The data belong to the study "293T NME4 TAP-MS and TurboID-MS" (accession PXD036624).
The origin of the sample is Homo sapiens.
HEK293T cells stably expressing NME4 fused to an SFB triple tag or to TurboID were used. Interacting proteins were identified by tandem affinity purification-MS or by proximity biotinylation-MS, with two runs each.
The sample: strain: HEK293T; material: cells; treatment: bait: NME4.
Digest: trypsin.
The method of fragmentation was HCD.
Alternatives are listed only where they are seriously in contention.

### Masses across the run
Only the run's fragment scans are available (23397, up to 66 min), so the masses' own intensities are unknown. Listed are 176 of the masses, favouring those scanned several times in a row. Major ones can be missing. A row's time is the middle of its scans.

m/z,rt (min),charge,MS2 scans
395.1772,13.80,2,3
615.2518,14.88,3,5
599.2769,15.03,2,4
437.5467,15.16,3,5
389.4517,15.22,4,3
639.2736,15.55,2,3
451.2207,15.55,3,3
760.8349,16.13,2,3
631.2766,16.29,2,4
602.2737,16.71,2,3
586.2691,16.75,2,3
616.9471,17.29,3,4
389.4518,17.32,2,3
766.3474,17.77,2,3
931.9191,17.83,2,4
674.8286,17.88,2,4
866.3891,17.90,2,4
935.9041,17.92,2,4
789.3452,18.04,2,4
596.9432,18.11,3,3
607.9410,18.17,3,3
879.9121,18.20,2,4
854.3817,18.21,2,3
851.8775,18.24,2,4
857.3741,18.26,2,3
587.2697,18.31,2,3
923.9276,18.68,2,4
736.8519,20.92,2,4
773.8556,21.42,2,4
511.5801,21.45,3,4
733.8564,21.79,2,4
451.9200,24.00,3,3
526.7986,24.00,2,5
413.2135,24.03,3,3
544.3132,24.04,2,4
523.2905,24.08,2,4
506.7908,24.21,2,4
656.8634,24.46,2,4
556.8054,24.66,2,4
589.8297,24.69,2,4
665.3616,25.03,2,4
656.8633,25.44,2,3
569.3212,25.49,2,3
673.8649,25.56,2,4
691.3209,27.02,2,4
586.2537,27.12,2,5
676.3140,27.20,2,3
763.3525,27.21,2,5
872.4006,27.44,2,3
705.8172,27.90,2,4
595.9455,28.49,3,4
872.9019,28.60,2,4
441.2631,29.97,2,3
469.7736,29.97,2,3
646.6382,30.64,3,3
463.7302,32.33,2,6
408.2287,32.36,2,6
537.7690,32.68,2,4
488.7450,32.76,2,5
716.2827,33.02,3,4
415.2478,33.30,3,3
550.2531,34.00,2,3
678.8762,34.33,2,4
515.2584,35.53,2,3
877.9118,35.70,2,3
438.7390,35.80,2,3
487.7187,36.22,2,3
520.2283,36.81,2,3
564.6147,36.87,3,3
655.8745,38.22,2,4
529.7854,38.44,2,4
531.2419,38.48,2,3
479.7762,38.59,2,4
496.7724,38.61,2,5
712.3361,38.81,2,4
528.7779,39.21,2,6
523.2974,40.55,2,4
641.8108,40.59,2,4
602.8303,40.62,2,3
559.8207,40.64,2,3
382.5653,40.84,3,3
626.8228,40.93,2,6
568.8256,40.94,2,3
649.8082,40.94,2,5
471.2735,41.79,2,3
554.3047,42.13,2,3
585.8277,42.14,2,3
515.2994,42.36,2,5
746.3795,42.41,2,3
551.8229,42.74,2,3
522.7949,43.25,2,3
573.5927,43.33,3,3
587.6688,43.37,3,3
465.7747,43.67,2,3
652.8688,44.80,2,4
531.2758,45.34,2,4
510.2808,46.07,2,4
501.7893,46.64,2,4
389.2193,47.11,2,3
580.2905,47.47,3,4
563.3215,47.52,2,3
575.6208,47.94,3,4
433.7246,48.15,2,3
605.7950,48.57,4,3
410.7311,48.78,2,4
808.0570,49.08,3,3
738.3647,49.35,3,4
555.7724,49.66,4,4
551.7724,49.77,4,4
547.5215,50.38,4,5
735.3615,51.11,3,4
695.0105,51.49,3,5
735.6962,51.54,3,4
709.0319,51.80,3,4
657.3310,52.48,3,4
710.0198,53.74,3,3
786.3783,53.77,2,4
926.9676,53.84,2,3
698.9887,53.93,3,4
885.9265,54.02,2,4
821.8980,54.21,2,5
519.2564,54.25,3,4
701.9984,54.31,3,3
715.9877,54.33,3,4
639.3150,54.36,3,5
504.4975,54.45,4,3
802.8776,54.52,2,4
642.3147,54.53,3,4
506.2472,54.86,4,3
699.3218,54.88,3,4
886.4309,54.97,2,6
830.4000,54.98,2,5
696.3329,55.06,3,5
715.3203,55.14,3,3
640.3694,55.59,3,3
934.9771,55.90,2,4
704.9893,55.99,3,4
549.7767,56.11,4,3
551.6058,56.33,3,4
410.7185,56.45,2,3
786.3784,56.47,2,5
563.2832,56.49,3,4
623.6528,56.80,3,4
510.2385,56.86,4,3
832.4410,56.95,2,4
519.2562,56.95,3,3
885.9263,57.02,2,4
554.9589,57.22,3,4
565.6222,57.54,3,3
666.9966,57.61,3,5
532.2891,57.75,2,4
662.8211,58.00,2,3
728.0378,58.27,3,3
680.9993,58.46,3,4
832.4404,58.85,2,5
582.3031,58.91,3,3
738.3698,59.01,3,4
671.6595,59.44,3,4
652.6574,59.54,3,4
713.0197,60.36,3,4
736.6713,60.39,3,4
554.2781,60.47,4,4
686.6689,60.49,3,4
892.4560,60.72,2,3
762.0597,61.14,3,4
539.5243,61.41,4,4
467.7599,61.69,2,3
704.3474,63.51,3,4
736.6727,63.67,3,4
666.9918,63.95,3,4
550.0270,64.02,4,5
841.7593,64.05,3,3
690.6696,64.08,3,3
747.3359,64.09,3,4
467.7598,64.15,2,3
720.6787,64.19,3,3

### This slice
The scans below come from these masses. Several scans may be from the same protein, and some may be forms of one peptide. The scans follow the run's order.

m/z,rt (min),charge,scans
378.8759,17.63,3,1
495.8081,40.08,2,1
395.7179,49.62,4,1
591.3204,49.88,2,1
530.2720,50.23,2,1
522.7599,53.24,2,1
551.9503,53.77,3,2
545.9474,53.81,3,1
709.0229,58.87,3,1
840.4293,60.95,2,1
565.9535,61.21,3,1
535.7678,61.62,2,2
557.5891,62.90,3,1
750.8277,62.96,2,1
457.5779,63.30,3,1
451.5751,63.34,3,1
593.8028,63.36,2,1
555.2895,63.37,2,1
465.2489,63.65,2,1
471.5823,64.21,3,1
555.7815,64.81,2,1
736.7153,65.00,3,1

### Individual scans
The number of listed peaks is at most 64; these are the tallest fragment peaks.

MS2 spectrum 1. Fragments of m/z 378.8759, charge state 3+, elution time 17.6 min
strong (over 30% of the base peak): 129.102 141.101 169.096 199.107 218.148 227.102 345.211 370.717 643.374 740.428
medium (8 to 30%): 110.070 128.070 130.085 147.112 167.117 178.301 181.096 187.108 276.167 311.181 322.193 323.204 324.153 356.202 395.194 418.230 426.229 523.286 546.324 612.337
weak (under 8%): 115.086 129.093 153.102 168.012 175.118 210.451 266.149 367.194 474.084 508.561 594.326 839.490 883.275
Peak annotations: 199.107 is a2; 370.717 is y7²⁺; 740.428 is y7; 643.374 is y6; 141.101 is int. AP-CO; 129.102 is y1-H2O; 227.102 is b2; 169.096 is int. AP; 218.148 is y2; 147.112 is y1; 523.286 is int. PPKAE; 128.070 is a1; 418.230 is y4; 395.194 is b4; 130.085 is y1-NH3; 322.193 is y6²⁺; 546.324 is y5; 324.153 is b3; 323.204 is int. PPK; 594.326 is int. PPKAEA; 367.194 is a4; 266.149 is int. PAP
Sequence: (+26.02)-EAPAPPKAEAK, probability 85%

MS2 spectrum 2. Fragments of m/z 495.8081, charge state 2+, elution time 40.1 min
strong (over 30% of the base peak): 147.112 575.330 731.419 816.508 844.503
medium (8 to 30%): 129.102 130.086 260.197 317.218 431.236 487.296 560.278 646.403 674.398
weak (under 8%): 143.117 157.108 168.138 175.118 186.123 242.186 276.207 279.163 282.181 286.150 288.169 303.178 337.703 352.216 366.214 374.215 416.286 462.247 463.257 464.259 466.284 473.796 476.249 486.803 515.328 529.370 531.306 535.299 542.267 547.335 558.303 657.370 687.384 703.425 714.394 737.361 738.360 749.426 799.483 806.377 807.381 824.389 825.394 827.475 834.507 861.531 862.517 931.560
Peak annotations: 731.419 is b6; 816.508 is a7; 844.503 is b7; 147.112 is y1; 575.330 is b4; 674.398 is b5; 130.086 is y1-NH3; 317.218 is y3; 129.102 is y1-H2O; 646.403 is a5; 487.296 is p-NH3²⁺; 260.197 is y2; 486.803 is p-H2O²⁺; 366.214 is b6²⁺; 337.703 is b5²⁺; 416.286 is y4; 703.425 is a6; 714.394 is b6-NH3; 547.335 is a4; 558.303 is b4-NH3; 242.186 is y2-H2O; 827.475 is b7-NH3; 657.370 is b5-NH3; 288.169 is b4²⁺; 279.163 is b4-H2O²⁺
Sequence: (+26.02)-YRTKVGLK, probability 80%

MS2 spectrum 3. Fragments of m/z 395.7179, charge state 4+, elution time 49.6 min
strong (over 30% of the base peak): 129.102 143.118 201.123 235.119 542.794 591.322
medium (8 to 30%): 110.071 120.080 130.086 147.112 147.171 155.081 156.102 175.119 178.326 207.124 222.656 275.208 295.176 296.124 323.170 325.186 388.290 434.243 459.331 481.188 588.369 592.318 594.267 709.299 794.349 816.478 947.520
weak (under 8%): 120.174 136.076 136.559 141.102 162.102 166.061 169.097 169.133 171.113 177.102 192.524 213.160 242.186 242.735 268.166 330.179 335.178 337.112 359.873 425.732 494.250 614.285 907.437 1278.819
Peak annotations: 143.118 is a2; 129.102 is y1-H2O; 542.794 is y9²⁺; 591.322 is y10²⁺; 147.112 is y1; 947.520 is y8; 481.188 is int. PHMD; 816.478 is y7; 130.086 is y1-NH3; 459.331 is y4; 110.071 is Imm-H; 275.208 is y2; 388.290 is y3; 594.267 is int. PHMDI; 588.369 is y5; 171.113 is b2
Sequence: AVDIPHMDIEALKK, probability 99%

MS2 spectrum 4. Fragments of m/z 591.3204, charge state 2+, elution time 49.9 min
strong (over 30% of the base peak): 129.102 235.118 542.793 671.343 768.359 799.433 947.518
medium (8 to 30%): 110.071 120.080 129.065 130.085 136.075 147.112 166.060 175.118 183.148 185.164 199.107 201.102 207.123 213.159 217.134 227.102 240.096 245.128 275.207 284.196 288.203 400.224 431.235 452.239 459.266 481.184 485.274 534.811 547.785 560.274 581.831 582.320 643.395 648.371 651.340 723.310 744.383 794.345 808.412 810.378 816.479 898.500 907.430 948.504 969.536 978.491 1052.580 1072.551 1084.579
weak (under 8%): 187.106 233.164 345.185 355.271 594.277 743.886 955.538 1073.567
Relative to scan 3, the neutral mass is about 398.22 Da lighter. The peaks in common include scan 3's y1, y2, y7, y8 and y9²⁺.
Peak annotations: 542.793 is y9²⁺; 947.518 is y8; 235.118 is b2; 129.102 is y1-H2O; 816.479 is y7; 110.071 is Imm-H; 794.345 is b7; 147.112 is y1; 907.430 is b8; 275.207 is y2; 207.123 is a2; 1084.579 is y9; 481.184 is b4; 130.085 is y1-NH3; 723.310 is b6
Sequence: PHMDIEALKK, probability 99%

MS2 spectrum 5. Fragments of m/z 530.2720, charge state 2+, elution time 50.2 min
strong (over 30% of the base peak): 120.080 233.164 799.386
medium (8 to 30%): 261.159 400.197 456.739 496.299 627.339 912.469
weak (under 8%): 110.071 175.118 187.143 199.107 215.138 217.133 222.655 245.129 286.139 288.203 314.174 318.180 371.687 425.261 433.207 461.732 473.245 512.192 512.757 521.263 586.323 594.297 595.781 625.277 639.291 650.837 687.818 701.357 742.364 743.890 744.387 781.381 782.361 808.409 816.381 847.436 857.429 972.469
Peak annotations: 799.386 is y7; 233.164 is a2; 120.080 is Imm-F; 627.339 is y5; 912.469 is y8; 456.739 is y8²⁺; 261.159 is b2; 400.197 is y7²⁺; 496.299 is y4; 742.364 is y6; 175.118 is y1; 425.261 is y3; 782.361 is y7-NH3; 288.203 is y2; 286.139 is int. LGD; 433.207 is b4; 314.174 is y5²⁺; 371.687 is y6²⁺; 521.263 is p-H2O²⁺; 110.071 is Imm-H; 318.180 is b3; 781.381 is y7-H2O
Sequence: FLGDMAHIR, probability 99%

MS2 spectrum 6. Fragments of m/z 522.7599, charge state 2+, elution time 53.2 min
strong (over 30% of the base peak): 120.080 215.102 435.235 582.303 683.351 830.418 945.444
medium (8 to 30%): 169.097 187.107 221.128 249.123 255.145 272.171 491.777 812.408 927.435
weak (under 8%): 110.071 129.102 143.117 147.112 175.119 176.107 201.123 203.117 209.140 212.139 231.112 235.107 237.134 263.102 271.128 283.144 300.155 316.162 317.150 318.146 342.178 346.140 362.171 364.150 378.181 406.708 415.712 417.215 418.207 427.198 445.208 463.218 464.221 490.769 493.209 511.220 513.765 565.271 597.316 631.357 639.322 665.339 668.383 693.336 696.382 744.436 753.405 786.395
Peak annotations: 830.418 is y6; 582.303 is y4; 683.351 is y5; 945.444 is y7; 120.080 is Imm-F; 215.102 is b2; 435.235 is y3; 187.107 is a2; 272.171 is y2; 255.145 is y2-NH3; 221.128 is int. FT-CO; 249.123 is int. FT; 927.435 is y7-H2O; 812.408 is y6-H2O; 406.708 is y6-H2O²⁺; 175.119 is y1; 418.207 is y3-NH3; 362.171 is b3; 464.221 is y7-H2O²⁺; 235.107 is int. DF-CO; 445.208 is b4-H2O; 346.140 is int. DFT-H2O; 231.112 is int. FT-H2O; 364.150 is int. DFT; 463.218 is b4; 263.102 is int. DF; 665.339 is y5-H2O; 283.144 is y4-NH3²⁺; 415.712 is y6²⁺; 565.271 is y4-NH3; 511.220 is int. DFTF; 342.178 is y5²⁺
Sequence: VDFTFYPR, probability 99%

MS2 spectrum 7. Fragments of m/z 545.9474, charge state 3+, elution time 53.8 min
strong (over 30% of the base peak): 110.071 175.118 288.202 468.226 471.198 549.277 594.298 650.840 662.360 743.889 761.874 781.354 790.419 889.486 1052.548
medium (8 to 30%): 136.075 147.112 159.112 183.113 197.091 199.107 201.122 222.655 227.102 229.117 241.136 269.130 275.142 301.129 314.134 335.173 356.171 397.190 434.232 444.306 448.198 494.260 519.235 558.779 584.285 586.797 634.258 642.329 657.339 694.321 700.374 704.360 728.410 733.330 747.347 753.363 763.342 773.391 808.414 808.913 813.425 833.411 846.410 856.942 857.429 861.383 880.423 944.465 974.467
Peak annotations: 549.277 is y5; 662.360 is y6; 889.486 is y8; 761.874 is y13²⁺; 1052.548 is y9; 790.419 is y7; 110.071 is Imm-H; 175.118 is y1; 471.198 is int. DAFH; 229.117 is b2; 704.360 is y12²⁺; 753.363 is y13-NH3²⁺; 201.122 is a2; 747.347 is b6; 356.171 is int. AFH; 301.129 is int. HY; 275.142 is y5²⁺; 846.410 is b7; 519.235 is int. AFHY; 974.467 is b8; 584.285 is b5; 586.797 is y10-NH3²⁺; 773.391 is y7-NH3; 136.075 is Imm-Y; 448.198 is int. FHY
Sequence: IDAFHYVQLGT(-18.01)AYR, probability 85%

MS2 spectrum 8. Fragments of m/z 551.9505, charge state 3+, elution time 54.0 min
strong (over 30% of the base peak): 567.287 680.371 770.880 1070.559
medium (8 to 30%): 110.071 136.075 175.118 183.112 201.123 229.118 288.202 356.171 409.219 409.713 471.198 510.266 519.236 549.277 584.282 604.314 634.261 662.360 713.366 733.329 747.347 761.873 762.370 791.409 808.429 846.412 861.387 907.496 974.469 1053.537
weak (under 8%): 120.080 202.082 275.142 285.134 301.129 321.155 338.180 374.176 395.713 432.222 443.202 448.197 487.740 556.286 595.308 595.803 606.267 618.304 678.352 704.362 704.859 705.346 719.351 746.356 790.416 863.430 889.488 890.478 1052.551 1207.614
Against scan 7, this peptide measures about 18.01 Da heavier. Recurring here: that scan's b2, b5, b6, b7, b8 and y1. Shifted by that mass: that scan's y5 to 567.287, y6 to 680.371, y7 to 808.429, y8 to 907.496, y9 to 1070.559.
Peak annotations: 567.287 is y5; 680.371 is y6; 1070.559 is y9; 770.880 is y13²⁺; 808.429 is y7; 974.469 is b8; 907.496 is y8; 846.412 is b7; 229.118 is b2; 747.347 is b6; 510.266 is y4; 604.314 is y10²⁺; 762.370 is y13-NH3²⁺; 110.071 is Imm-H; 549.277 is y5-H2O; 409.219 is y3; 201.123 is a2; 471.198 is int. DAFH; 356.171 is int. AFH; 761.873 is y13-H2O²⁺; 584.282 is b5; 175.118 is y1; 713.366 is y12²⁺; 1053.537 is y9-NH3; 662.360 is y6-H2O; 791.409 is y7-NH3; 519.236 is int. AFHY; 136.075 is Imm-Y; 595.803 is y10-NH3²⁺; 301.129 is int. HY; 1207.614 is y10; 790.416 is y7-H2O; 338.180 is y2; 285.134 is int. FH; 595.308 is y10-H2O²⁺; 890.478 is y8-NH3; 395.713 is y7-H2O²⁺; 704.859 is y12-NH3²⁺; 321.155 is y2-NH3; 275.142 is y5-H2O²⁺; 1052.551 is y9-H2O; 889.488 is y8-H2O; 374.176 is b6²⁺; 487.740 is b8²⁺; 448.197 is int. FHY; 704.362 is y12-H2O²⁺; 556.286 is a5; 719.351 is a6; 120.080 is Imm-F
Sequence: IDAFHYVQLGTAYR, probability 99%

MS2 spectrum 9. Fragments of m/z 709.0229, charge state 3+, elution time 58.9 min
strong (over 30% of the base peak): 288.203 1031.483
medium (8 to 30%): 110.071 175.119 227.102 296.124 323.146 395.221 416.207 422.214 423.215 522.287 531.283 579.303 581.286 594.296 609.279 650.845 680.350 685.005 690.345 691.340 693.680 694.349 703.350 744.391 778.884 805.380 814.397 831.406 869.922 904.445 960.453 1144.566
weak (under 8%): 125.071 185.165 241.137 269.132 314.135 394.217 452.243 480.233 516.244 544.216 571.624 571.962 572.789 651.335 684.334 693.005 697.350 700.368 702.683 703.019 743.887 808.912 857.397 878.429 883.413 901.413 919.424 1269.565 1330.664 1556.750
Peak annotations: no ion series assigned
Sequence: no peptide assigned

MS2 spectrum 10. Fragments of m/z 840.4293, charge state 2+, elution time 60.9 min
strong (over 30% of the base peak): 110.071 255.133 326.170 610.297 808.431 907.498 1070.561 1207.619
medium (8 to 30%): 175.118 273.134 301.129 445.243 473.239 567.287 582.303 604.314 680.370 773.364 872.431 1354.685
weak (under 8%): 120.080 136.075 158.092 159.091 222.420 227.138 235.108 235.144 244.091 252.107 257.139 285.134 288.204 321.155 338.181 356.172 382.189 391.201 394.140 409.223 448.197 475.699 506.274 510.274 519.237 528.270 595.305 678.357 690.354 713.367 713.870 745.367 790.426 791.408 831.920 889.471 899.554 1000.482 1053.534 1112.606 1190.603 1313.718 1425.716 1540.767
Against scan 8, the neutral mass is about 26.01 Da heavier. The peaks in common include scan 8's y5, y6, y7, y8, y9, y10, y10²⁺ and y12²⁺. Moved by the same mass: scan 8's b2 to 255.133, b5 to 610.297, b6 to 773.364, b7 to 872.431, b8 to 1000.482.
Peak annotations: 1070.561 is y9; 907.498 is y8; 326.170 is b3; 1207.619 is y10; 110.071 is Imm-H; 808.431 is y7; 610.297 is b5; 255.133 is b2; 604.314 is y10²⁺; 567.287 is y5; 773.364 is b6; 582.303 is a5; 680.370 is y6; 445.243 is y8-H2O²⁺; 175.118 is y1; 301.129 is int. HY; 872.431 is b7; 1354.685 is y11; 273.134 is int. HY-CO; 473.239 is b4; 227.138 is a2; 745.367 is a6; 713.870 is y12²⁺ iso1; 1425.716 is y12; 120.080 is Imm-F; 791.408 is y7-NH3; 713.367 is y12²⁺; 356.172 is int. AFH; 136.075 is Imm-Y; 285.134 is int. FH; 1000.482 is b8; 831.920 is p-NH3²⁺; 257.139 is int. FH-CO; 1190.603 is y10-NH3; 448.197 is int. FHY; 790.426 is y7-H2O; 1053.534 is y9-NH3; 321.155 is y2-NH3; 519.237 is int. AFHY; 158.092 is y1-NH3; 338.181 is y2; 235.108 is int. AY; 409.223 is y3; 595.305 is y10-H2O²⁺
Sequence: (+26.02)-IDAFHYVQLGTAYR, probability 90%

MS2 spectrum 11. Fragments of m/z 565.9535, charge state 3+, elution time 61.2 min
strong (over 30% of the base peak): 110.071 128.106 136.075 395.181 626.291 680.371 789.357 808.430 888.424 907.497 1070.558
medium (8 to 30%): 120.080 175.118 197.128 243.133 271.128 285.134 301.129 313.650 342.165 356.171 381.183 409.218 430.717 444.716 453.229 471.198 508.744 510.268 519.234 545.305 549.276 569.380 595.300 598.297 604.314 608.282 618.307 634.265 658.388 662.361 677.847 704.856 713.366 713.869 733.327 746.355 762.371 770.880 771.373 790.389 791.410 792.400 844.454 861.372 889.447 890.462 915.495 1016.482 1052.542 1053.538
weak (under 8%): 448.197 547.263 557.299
Against scan 8, the neutral mass is about 42.01 Da heavier. Shared peaks include that scan's y4, y6, y7, y8, y9, y10²⁺, y12²⁺ and y13²⁺. Shifted by that mass, divided by the ion's charge: scan 8's b2 to 271.128, b5 to 626.291, b6 to 789.357, b6²⁺ to 395.181, b7 to 888.424.
Peak annotations: 128.106 is a1; 680.371 is y6; 626.291 is b5; 808.430 is y7; 136.075 is Imm-Y; 888.424 is b7; 789.357 is b6; 907.497 is y8; 1070.558 is y9; 110.071 is Imm-H; 395.181 is b6²⁺; 791.410 is y7-NH3; 510.268 is y4; 770.880 is y13²⁺; 1016.482 is b8; 762.371 is y13-NH3²⁺; 549.276 is y5-H2O; 409.218 is y3; 175.118 is y1; 271.128 is b2; 342.165 is b3; 471.198 is int. DAFH; 662.361 is y6-H2O; 604.314 is y10²⁺; 1053.538 is y9-NH3; 313.650 is b5²⁺; 120.080 is Imm-F; 508.744 is b8²⁺; 243.133 is a2; 713.869 is y12²⁺ iso1; 1052.542 is y9-H2O; 713.366 is y12²⁺; 356.171 is int. AFH; 301.129 is int. HY; 444.716 is b7²⁺; 704.856 is y12-NH3²⁺; 608.282 is b5-H2O; 677.847 is y11²⁺; 285.134 is int. FH; 519.234 is int. AFHY; 598.297 is a5; 448.197 is int. FHY; 547.263 is int. FHYV
Sequence: (+42.01)-IDAFHYVQLGTAYR, probability 85%

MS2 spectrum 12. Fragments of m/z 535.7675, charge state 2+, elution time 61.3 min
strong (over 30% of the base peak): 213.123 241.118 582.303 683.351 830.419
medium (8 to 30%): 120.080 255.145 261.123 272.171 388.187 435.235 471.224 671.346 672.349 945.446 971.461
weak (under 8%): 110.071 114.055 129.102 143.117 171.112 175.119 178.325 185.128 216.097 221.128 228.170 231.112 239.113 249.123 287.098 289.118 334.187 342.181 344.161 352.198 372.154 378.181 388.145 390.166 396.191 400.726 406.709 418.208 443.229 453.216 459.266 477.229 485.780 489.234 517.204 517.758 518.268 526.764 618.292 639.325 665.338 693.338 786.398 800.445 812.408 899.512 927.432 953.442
Compared with scan 6, the neutral mass is about 26.02 Da heavier. The peaks in common include that scan's y1, y2, y3, y4, y5, y5²⁺, y6 and y7. Moved by the same mass: that scan's b2 to 241.118, b3 to 388.187, b4 to 489.234.
Peak annotations: 830.419 is y6; 241.118 is b2; 683.351 is y5; 213.123 is a2; 582.303 is y4; 435.235 is y3; 255.145 is y2-NH3; 272.171 is y2; 945.446 is y7; 471.224 is b4-H2O; 388.187 is b3; 120.080 is Imm-F; 261.123 is int. YP; 812.408 is y6-H2O; 175.119 is y1; 489.234 is b4; 249.123 is int. FT; 418.208 is y3-NH3; 221.128 is int. FT-CO; 342.181 is y5²⁺; 665.338 is y5-H2O; 378.181 is int. FTF-H2O; 618.292 is b5-H2O; 927.432 is y7-H2O; 526.764 is p-H2O²⁺; 406.709 is y6-H2O²⁺; 396.191 is int. FTF; 231.112 is int. FT-H2O
Sequence: (+26.02)-VDFTFYPR, probability 85%

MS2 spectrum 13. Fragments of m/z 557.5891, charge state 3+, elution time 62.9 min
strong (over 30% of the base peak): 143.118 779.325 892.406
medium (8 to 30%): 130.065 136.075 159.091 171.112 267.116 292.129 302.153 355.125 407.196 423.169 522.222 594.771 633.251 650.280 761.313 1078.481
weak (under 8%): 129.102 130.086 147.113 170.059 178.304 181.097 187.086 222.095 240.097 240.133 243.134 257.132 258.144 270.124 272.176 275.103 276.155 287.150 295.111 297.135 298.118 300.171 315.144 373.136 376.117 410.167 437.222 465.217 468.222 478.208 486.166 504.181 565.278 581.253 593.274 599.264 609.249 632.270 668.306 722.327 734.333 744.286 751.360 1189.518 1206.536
Peak annotations: 779.325 is y6; 143.118 is a2; 892.406 is y7; 1078.481 is y8; 159.091 is Imm-W; 650.280 is y5; 761.313 is y6-H2O; 423.169 is int. MYQ; 267.116 is int. MY-CO; 522.222 is y4; 292.129 is int. YQ; 407.196 is y3; 171.112 is b2; 633.251 is y5-NH3; 136.075 is Imm-Y; 355.125 is int. EQD-H2O; 302.153 is b3; 594.771 is y9-H2O²⁺; 276.155 is y2; 295.111 is int. MY; 609.249 is int. MYQW; 147.113 is y1; 478.208 is int. YQW; 258.144 is y2-H2O; 593.274 is b5; 1189.518 is y9-NH3; 272.176 is int. WI-CO; 373.136 is int. EQD; 632.270 is y5-H2O; 1206.536 is y9; 315.144 is int. QW; 465.217 is b4; 129.102 is y1-H2O; 287.150 is int. QW-CO; 437.222 is a4; 243.134 is int. IE; 130.086 is y1-NH3; 565.278 is a5; 376.117 is int. DME; 300.171 is int. WI
Sequence: GLMYQWIEQDMEK, probability 99%

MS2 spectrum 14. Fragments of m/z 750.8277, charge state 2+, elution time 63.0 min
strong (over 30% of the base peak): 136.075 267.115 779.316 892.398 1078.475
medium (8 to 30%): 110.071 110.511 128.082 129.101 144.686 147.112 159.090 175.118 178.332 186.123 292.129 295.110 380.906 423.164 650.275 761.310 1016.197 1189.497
Relative to scan 13, the neutral mass is about 170.10 Da lighter. Recurring here: that scan's y1, y5, y6, y7 and y8. Shifted by that mass: scan 13's b4 to 295.110 (b2 here), b5 to 423.164 (b3 here).
Peak annotations: 267.115 is a2; 779.316 is y6; 1078.475 is y8; 892.398 is y7; 136.075 is Imm-Y; 423.164 is b3; 295.110 is b2; 650.275 is y5; 1189.497 is y9-NH3; 129.101 is y1-H2O; 147.112 is y1; 761.310 is y6-H2O; 159.090 is Imm-W
Sequence: MYQWIEQDMEK, probability 99%

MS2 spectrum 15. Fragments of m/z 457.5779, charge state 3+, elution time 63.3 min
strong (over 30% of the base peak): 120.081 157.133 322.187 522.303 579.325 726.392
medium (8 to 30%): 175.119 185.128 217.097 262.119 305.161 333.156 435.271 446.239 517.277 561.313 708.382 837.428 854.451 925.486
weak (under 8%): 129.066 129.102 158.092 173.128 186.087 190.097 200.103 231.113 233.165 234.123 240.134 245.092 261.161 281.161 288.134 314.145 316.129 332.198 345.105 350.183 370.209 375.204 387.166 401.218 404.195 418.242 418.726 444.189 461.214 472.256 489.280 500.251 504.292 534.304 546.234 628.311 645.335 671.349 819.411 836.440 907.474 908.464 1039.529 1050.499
Peak annotations: 120.081 is Imm-F; 579.325 is y5; 726.392 is y6; 157.133 is a2; 322.187 is y2; 522.303 is y4; 262.119 is int. FN; 175.119 is y1; 435.271 is y3; 517.277 is b5; 185.128 is b2; 333.156 is int. FNA; 925.486 is y8; 854.451 is y7; 305.161 is y2-NH3; 561.313 is y5-H2O; 446.239 is b4; 708.382 is y6-H2O; 837.428 is y7-NH3; 628.311 is b6-NH3; 186.087 is int. NA; 500.251 is b5-NH3; 158.092 is y1-NH3; 200.103 is int. AQ; 908.464 is y8-NH3; 332.198 is b3; 836.440 is y7-H2O; 314.145 is int. NAQ; 233.165 is int. LF-CO; 418.726 is y7-H2O²⁺; 461.214 is int. FNAQ; 281.161 is y5-H2O²⁺; 234.123 is int. FN-CO; 645.335 is b6; 489.280 is a5; 261.161 is int. LF; 375.204 is int. LFN; 1039.529 is y9; 907.474 is y8-H2O; 404.195 is int. AQFG; 504.292 is y4-H2O; 418.242 is y3-NH3
Sequence: ALFNAQFGSIFR, probability 99%

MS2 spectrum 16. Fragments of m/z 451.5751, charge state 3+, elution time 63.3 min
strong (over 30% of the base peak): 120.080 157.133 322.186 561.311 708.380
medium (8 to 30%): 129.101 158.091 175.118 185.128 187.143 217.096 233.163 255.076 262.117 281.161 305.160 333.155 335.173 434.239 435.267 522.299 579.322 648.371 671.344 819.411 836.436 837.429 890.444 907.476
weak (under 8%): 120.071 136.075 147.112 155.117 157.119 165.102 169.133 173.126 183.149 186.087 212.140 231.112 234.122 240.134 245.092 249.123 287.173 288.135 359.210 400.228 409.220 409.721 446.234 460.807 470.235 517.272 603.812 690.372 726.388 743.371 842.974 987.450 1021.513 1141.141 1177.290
Peak annotations: no ion series assigned
Sequence: not identified

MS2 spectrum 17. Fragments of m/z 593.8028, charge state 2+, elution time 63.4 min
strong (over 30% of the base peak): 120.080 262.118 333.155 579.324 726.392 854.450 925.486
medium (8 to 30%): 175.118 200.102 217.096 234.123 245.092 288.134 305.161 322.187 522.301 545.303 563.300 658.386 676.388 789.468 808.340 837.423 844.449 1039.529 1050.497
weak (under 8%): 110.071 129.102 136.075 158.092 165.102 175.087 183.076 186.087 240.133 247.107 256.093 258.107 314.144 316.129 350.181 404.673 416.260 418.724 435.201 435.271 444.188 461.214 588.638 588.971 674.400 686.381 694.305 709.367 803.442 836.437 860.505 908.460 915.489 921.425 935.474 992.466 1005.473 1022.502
Compared with scan 15, this peptide measures about 184.12 Da lighter. Shared peaks include scan 15's y2, y3, y4, y5, y6, y7, y8 and y9. Shifted by that mass: that scan's b4 to 262.118 (b2 here), b5 to 333.155 (b3 here), b6 to 461.214 (b4 here).
Peak annotations: 726.392 is y6; 120.080 is Imm-F; 925.486 is y8; 579.324 is y5; 262.118 is b2; 854.450 is y7; 333.155 is b3; 175.118 is y1; 245.092 is b2-NH3; 837.423 is y7-NH3; 1039.529 is y9; 234.123 is a2; 322.187 is y2; 200.102 is int. AQ; 305.161 is a3; 522.301 is y4; 158.092 is y1-NH3; 444.188 is b4-NH3; 709.367 is y6-NH3; 435.271 is y3; 314.144 is int. NAQ; 418.724 is y7-H2O²⁺; 908.460 is y8-NH3; 836.437 is y7-H2O; 316.129 is b3-NH3; 461.214 is b4; 186.087 is int. NA; 1022.502 is y9-NH3
Sequence: FNAQFGSIFR, probability 85%; or FNAQFGSLFR, probability 15%

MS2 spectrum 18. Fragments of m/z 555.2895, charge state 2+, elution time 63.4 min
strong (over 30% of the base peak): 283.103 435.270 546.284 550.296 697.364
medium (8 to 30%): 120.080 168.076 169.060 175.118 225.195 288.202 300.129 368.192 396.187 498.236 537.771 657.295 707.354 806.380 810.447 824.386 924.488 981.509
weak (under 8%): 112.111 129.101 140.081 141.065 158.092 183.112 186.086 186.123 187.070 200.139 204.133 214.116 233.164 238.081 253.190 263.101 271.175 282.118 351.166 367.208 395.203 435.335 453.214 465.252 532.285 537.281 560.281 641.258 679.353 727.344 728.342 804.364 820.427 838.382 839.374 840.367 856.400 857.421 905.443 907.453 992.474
Peak annotations: 697.364 is y5; 546.284 is p-H2O²⁺; 550.296 is y4; 283.103 is b3-NH3; 435.270 is y3; 924.488 is y7; 810.447 is y6; 981.509 is y8; 175.118 is y1; 396.187 is b4-NH3; 168.076 is b2-H2O; 288.202 is y2; 120.080 is Imm-F; 169.060 is b2-NH3; 300.129 is b3; 657.295 is b6-H2O; 186.086 is b2; 282.118 is b3-H2O; 395.203 is b4-H2O; 804.364 is b7-H2O; 158.092 is a2; 560.281 is b5; 532.285 is y4-H2O; 679.353 is y5-H2O; 263.101 is int. FD; 271.175 is y2-NH3
Sequence: QGNLFDFLR, probability 99%

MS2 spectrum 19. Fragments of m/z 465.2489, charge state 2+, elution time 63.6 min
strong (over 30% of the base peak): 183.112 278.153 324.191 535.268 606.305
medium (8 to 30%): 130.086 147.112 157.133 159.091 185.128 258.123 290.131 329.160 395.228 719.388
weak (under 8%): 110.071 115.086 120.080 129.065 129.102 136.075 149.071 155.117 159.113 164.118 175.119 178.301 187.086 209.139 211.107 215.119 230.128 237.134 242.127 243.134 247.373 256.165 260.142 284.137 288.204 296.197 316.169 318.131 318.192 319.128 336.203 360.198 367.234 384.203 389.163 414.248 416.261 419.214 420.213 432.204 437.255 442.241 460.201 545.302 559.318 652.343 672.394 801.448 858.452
Peak annotations: 606.305 is y5; 535.268 is y4; 324.191 is b3; 278.153 is y2; 183.112 is a2; 395.228 is b4; 329.160 is int. AAW; 719.388 is y6; 147.112 is y1; 258.123 is int. AW; 159.091 is Imm-W; 157.133 is int. LA-CO; 130.086 is y1-NH3; 185.128 is int. LA; 296.197 is a3; 129.102 is y1-H2O; 211.107 is b2; 260.142 is y2-H2O; 360.198 is y6²⁺; 460.201 is int. AAWM; 389.163 is int. AWM; 230.128 is int. AW-CO; 256.165 is int. LAA; 652.343 is b6; 442.241 is int. LAAW; 367.234 is a4
Sequence: (-17.03)-QVLAAWMK, probability 99%

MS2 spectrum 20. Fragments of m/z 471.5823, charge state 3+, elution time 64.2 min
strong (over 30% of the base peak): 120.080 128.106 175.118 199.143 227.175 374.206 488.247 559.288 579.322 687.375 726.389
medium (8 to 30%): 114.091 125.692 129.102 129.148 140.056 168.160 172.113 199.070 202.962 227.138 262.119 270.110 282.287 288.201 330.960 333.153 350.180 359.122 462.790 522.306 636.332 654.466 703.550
Relative to scan 15, the neutral mass is about 42.01 Da heavier. Shared peaks include scan 15's y1, y4, y5 and y6. Moved by the same mass: scan 15's b2 to 227.138, b3 to 374.206, b4 to 488.247, b5 to 559.288.
Peak annotations: 579.322 is y5; 120.080 is Imm-F; 726.389 is y6; 488.247 is b4; 175.118 is y1; 199.143 is a2; 559.288 is b5; 374.206 is b3; 227.138 is b2; 522.306 is y4; 333.153 is int. FNA; 262.119 is int. FN
Sequence: (+42.01)-ALFNAQFGSIFR, probability 90%

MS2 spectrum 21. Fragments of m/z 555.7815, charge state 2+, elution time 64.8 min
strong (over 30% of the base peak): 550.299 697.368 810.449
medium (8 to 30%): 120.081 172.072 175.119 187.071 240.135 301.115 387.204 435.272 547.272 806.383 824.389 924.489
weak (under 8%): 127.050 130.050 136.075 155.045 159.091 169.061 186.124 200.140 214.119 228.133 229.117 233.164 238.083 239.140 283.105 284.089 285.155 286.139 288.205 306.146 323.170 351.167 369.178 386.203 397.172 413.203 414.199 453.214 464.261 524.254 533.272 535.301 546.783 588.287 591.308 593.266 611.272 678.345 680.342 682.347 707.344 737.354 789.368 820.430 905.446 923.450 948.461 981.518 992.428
Relative to scan 18, the neutral mass is about 0.98 Da heavier. Shared peaks include scan 18's y1, y2, y3, y4, y5, y6, y7 and y8. Moved by the same mass: scan 18's b2 to 187.071, b3 to 301.115.
Peak annotations: 697.368 is y5; 550.299 is y4; 810.449 is y6; 435.272 is y3; 172.072 is int. GN; 547.272 is p-NH3²⁺; 187.071 is b2; 301.115 is b3; 924.489 is y7; 175.119 is y1; 120.081 is Imm-F; 386.203 is a4; 169.061 is b2-H2O; 546.783 is p-H2O²⁺; 285.155 is int. GNL; 288.205 is y2; 200.140 is int. NL-CO; 981.518 is y8; 414.199 is b4; 284.089 is b3-NH3; 533.272 is y4-NH3; 397.172 is b4-NH3; 228.133 is int. NL; 283.105 is b3-H2O; 680.342 is y5-NH3
Sequence: Q(+0.98)GNLFDFLR, probability 99%

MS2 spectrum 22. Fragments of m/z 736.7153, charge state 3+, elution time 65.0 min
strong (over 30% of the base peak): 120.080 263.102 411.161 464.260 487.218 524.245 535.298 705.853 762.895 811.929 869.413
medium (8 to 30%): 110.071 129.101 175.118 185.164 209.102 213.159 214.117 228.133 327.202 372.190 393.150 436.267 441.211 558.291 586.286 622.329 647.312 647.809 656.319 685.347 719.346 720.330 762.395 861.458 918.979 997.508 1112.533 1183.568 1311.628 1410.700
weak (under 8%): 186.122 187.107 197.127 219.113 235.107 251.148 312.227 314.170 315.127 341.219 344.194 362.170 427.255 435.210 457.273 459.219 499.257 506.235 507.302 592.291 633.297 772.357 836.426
Peak annotations: 869.413 is y7; 487.218 is b4; 811.929 is y14²⁺; 120.080 is Imm-F; 263.102 is int. FD; 705.853 is y12²⁺; 586.286 is b5; 1183.568 is y10; 1112.533 is y9; 997.508 is y8; 656.319 is y11²⁺; 372.190 is b3; 647.809 is y11-NH3²⁺; 1311.628 is y11; 175.118 is y1; 685.347 is b6; 185.164 is int. VI-CO; 213.159 is int. VI; 558.291 is a5; 918.979 is y16²⁺; 861.458 is y15²⁺; 1410.700 is y12; 228.133 is int. VQ; 647.312 is y11-H2O²⁺; 772.357 is y6; 362.170 is int. FDV; 314.170 is int. DVV; 341.219 is int. IVQ; 344.194 is a3; 592.291 is y10²⁺; 435.210 is y7²⁺; 197.127 is a2; 499.257 is y8²⁺; 312.227 is int. VVI; 235.107 is int. SF; 459.219 is a4; 427.255 is int. DVVI; 315.127 is int. QAD
Sequence: (-17.03)-QLFDVVIVQADKPSFFTDR, probability 99%

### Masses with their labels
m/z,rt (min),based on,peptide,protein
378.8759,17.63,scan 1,(+26.02)-EAPAPPKAEAK,RPL23A
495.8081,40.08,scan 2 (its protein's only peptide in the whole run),(+26.02)-YRTKVGLK (uncertain),"CSTF1, if the peptide is right (rests on one peptide)"
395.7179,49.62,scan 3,AVDIPHMDIEALKK,RPL10A
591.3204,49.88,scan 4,PHMDIEALKK,RPL10A
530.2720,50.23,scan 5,FLGDMAHIR,NT5DC2 (or a close relative)
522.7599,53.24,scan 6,VDFTFYPR,NT5DC2 (or a close relative)
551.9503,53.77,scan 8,IDAFHYVQLGTAYR,NT5DC2 (or a close relative)
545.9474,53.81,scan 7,IDAFHYVQLGT(-18.01)AYR,NT5DC2 (or a close relative)
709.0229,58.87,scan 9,unknown,-
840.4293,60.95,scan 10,(+26.02)-IDAFHYVQLGTAYR,NT5DC2 (or a close relative)
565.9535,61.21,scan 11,(+42.01)-IDAFHYVQLGTAYR,NT5DC2 (or a close relative)
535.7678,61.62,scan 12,(+26.02)-VDFTFYPR,NT5DC2 (or a close relative)
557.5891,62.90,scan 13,GLMYQWIEQDMEK,NT5DC2 (or a close relative)
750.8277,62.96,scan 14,MYQWIEQDMEK,NT5DC2 (or a close relative)
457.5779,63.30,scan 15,ALFNAQFGSIFR,NT5DC2 (or a close relative)
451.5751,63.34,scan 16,unknown,-
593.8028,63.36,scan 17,FNAQFGSIFR,NT5DC2 (or a close relative)
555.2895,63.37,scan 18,QGNLFDFLR,NT5DC2 (or a close relative)
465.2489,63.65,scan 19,(-17.03)-QVLAAWMK,NT5DC2 (or a close relative)
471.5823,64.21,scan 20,(+42.01)-ALFNAQFGSIFR,NT5DC2 (or a close relative)
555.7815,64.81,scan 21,Q(+0.98)GNLFDFLR,NT5DC2 (or a close relative)
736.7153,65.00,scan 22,(-17.03)-QLFDVVIVQADKPSFFTDR,NT5DC2 (or a close relative)

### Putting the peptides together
- Scans 3 and 4: 2 peptides of Large ribosomal subunit protein uL1 (RPL10A, P62906). These scans cover residues 79-92 of its 217 residues.
- Scans 5, 6, 7, 8, 10, 11, 12, 13, 14, 15, 17, 18, 19, 20, 21 and 22: 10 peptides of Isoform 2 of 5'-nucleotidase domain-containing protein 2 (NT5DC2, Q9H857-2). These scans cover residues 170-183, 267-279, 326-344, 373-381, 458-465, 476-487, 518-525 and 549-557 of its 557 residues. Each could also come from a close relative.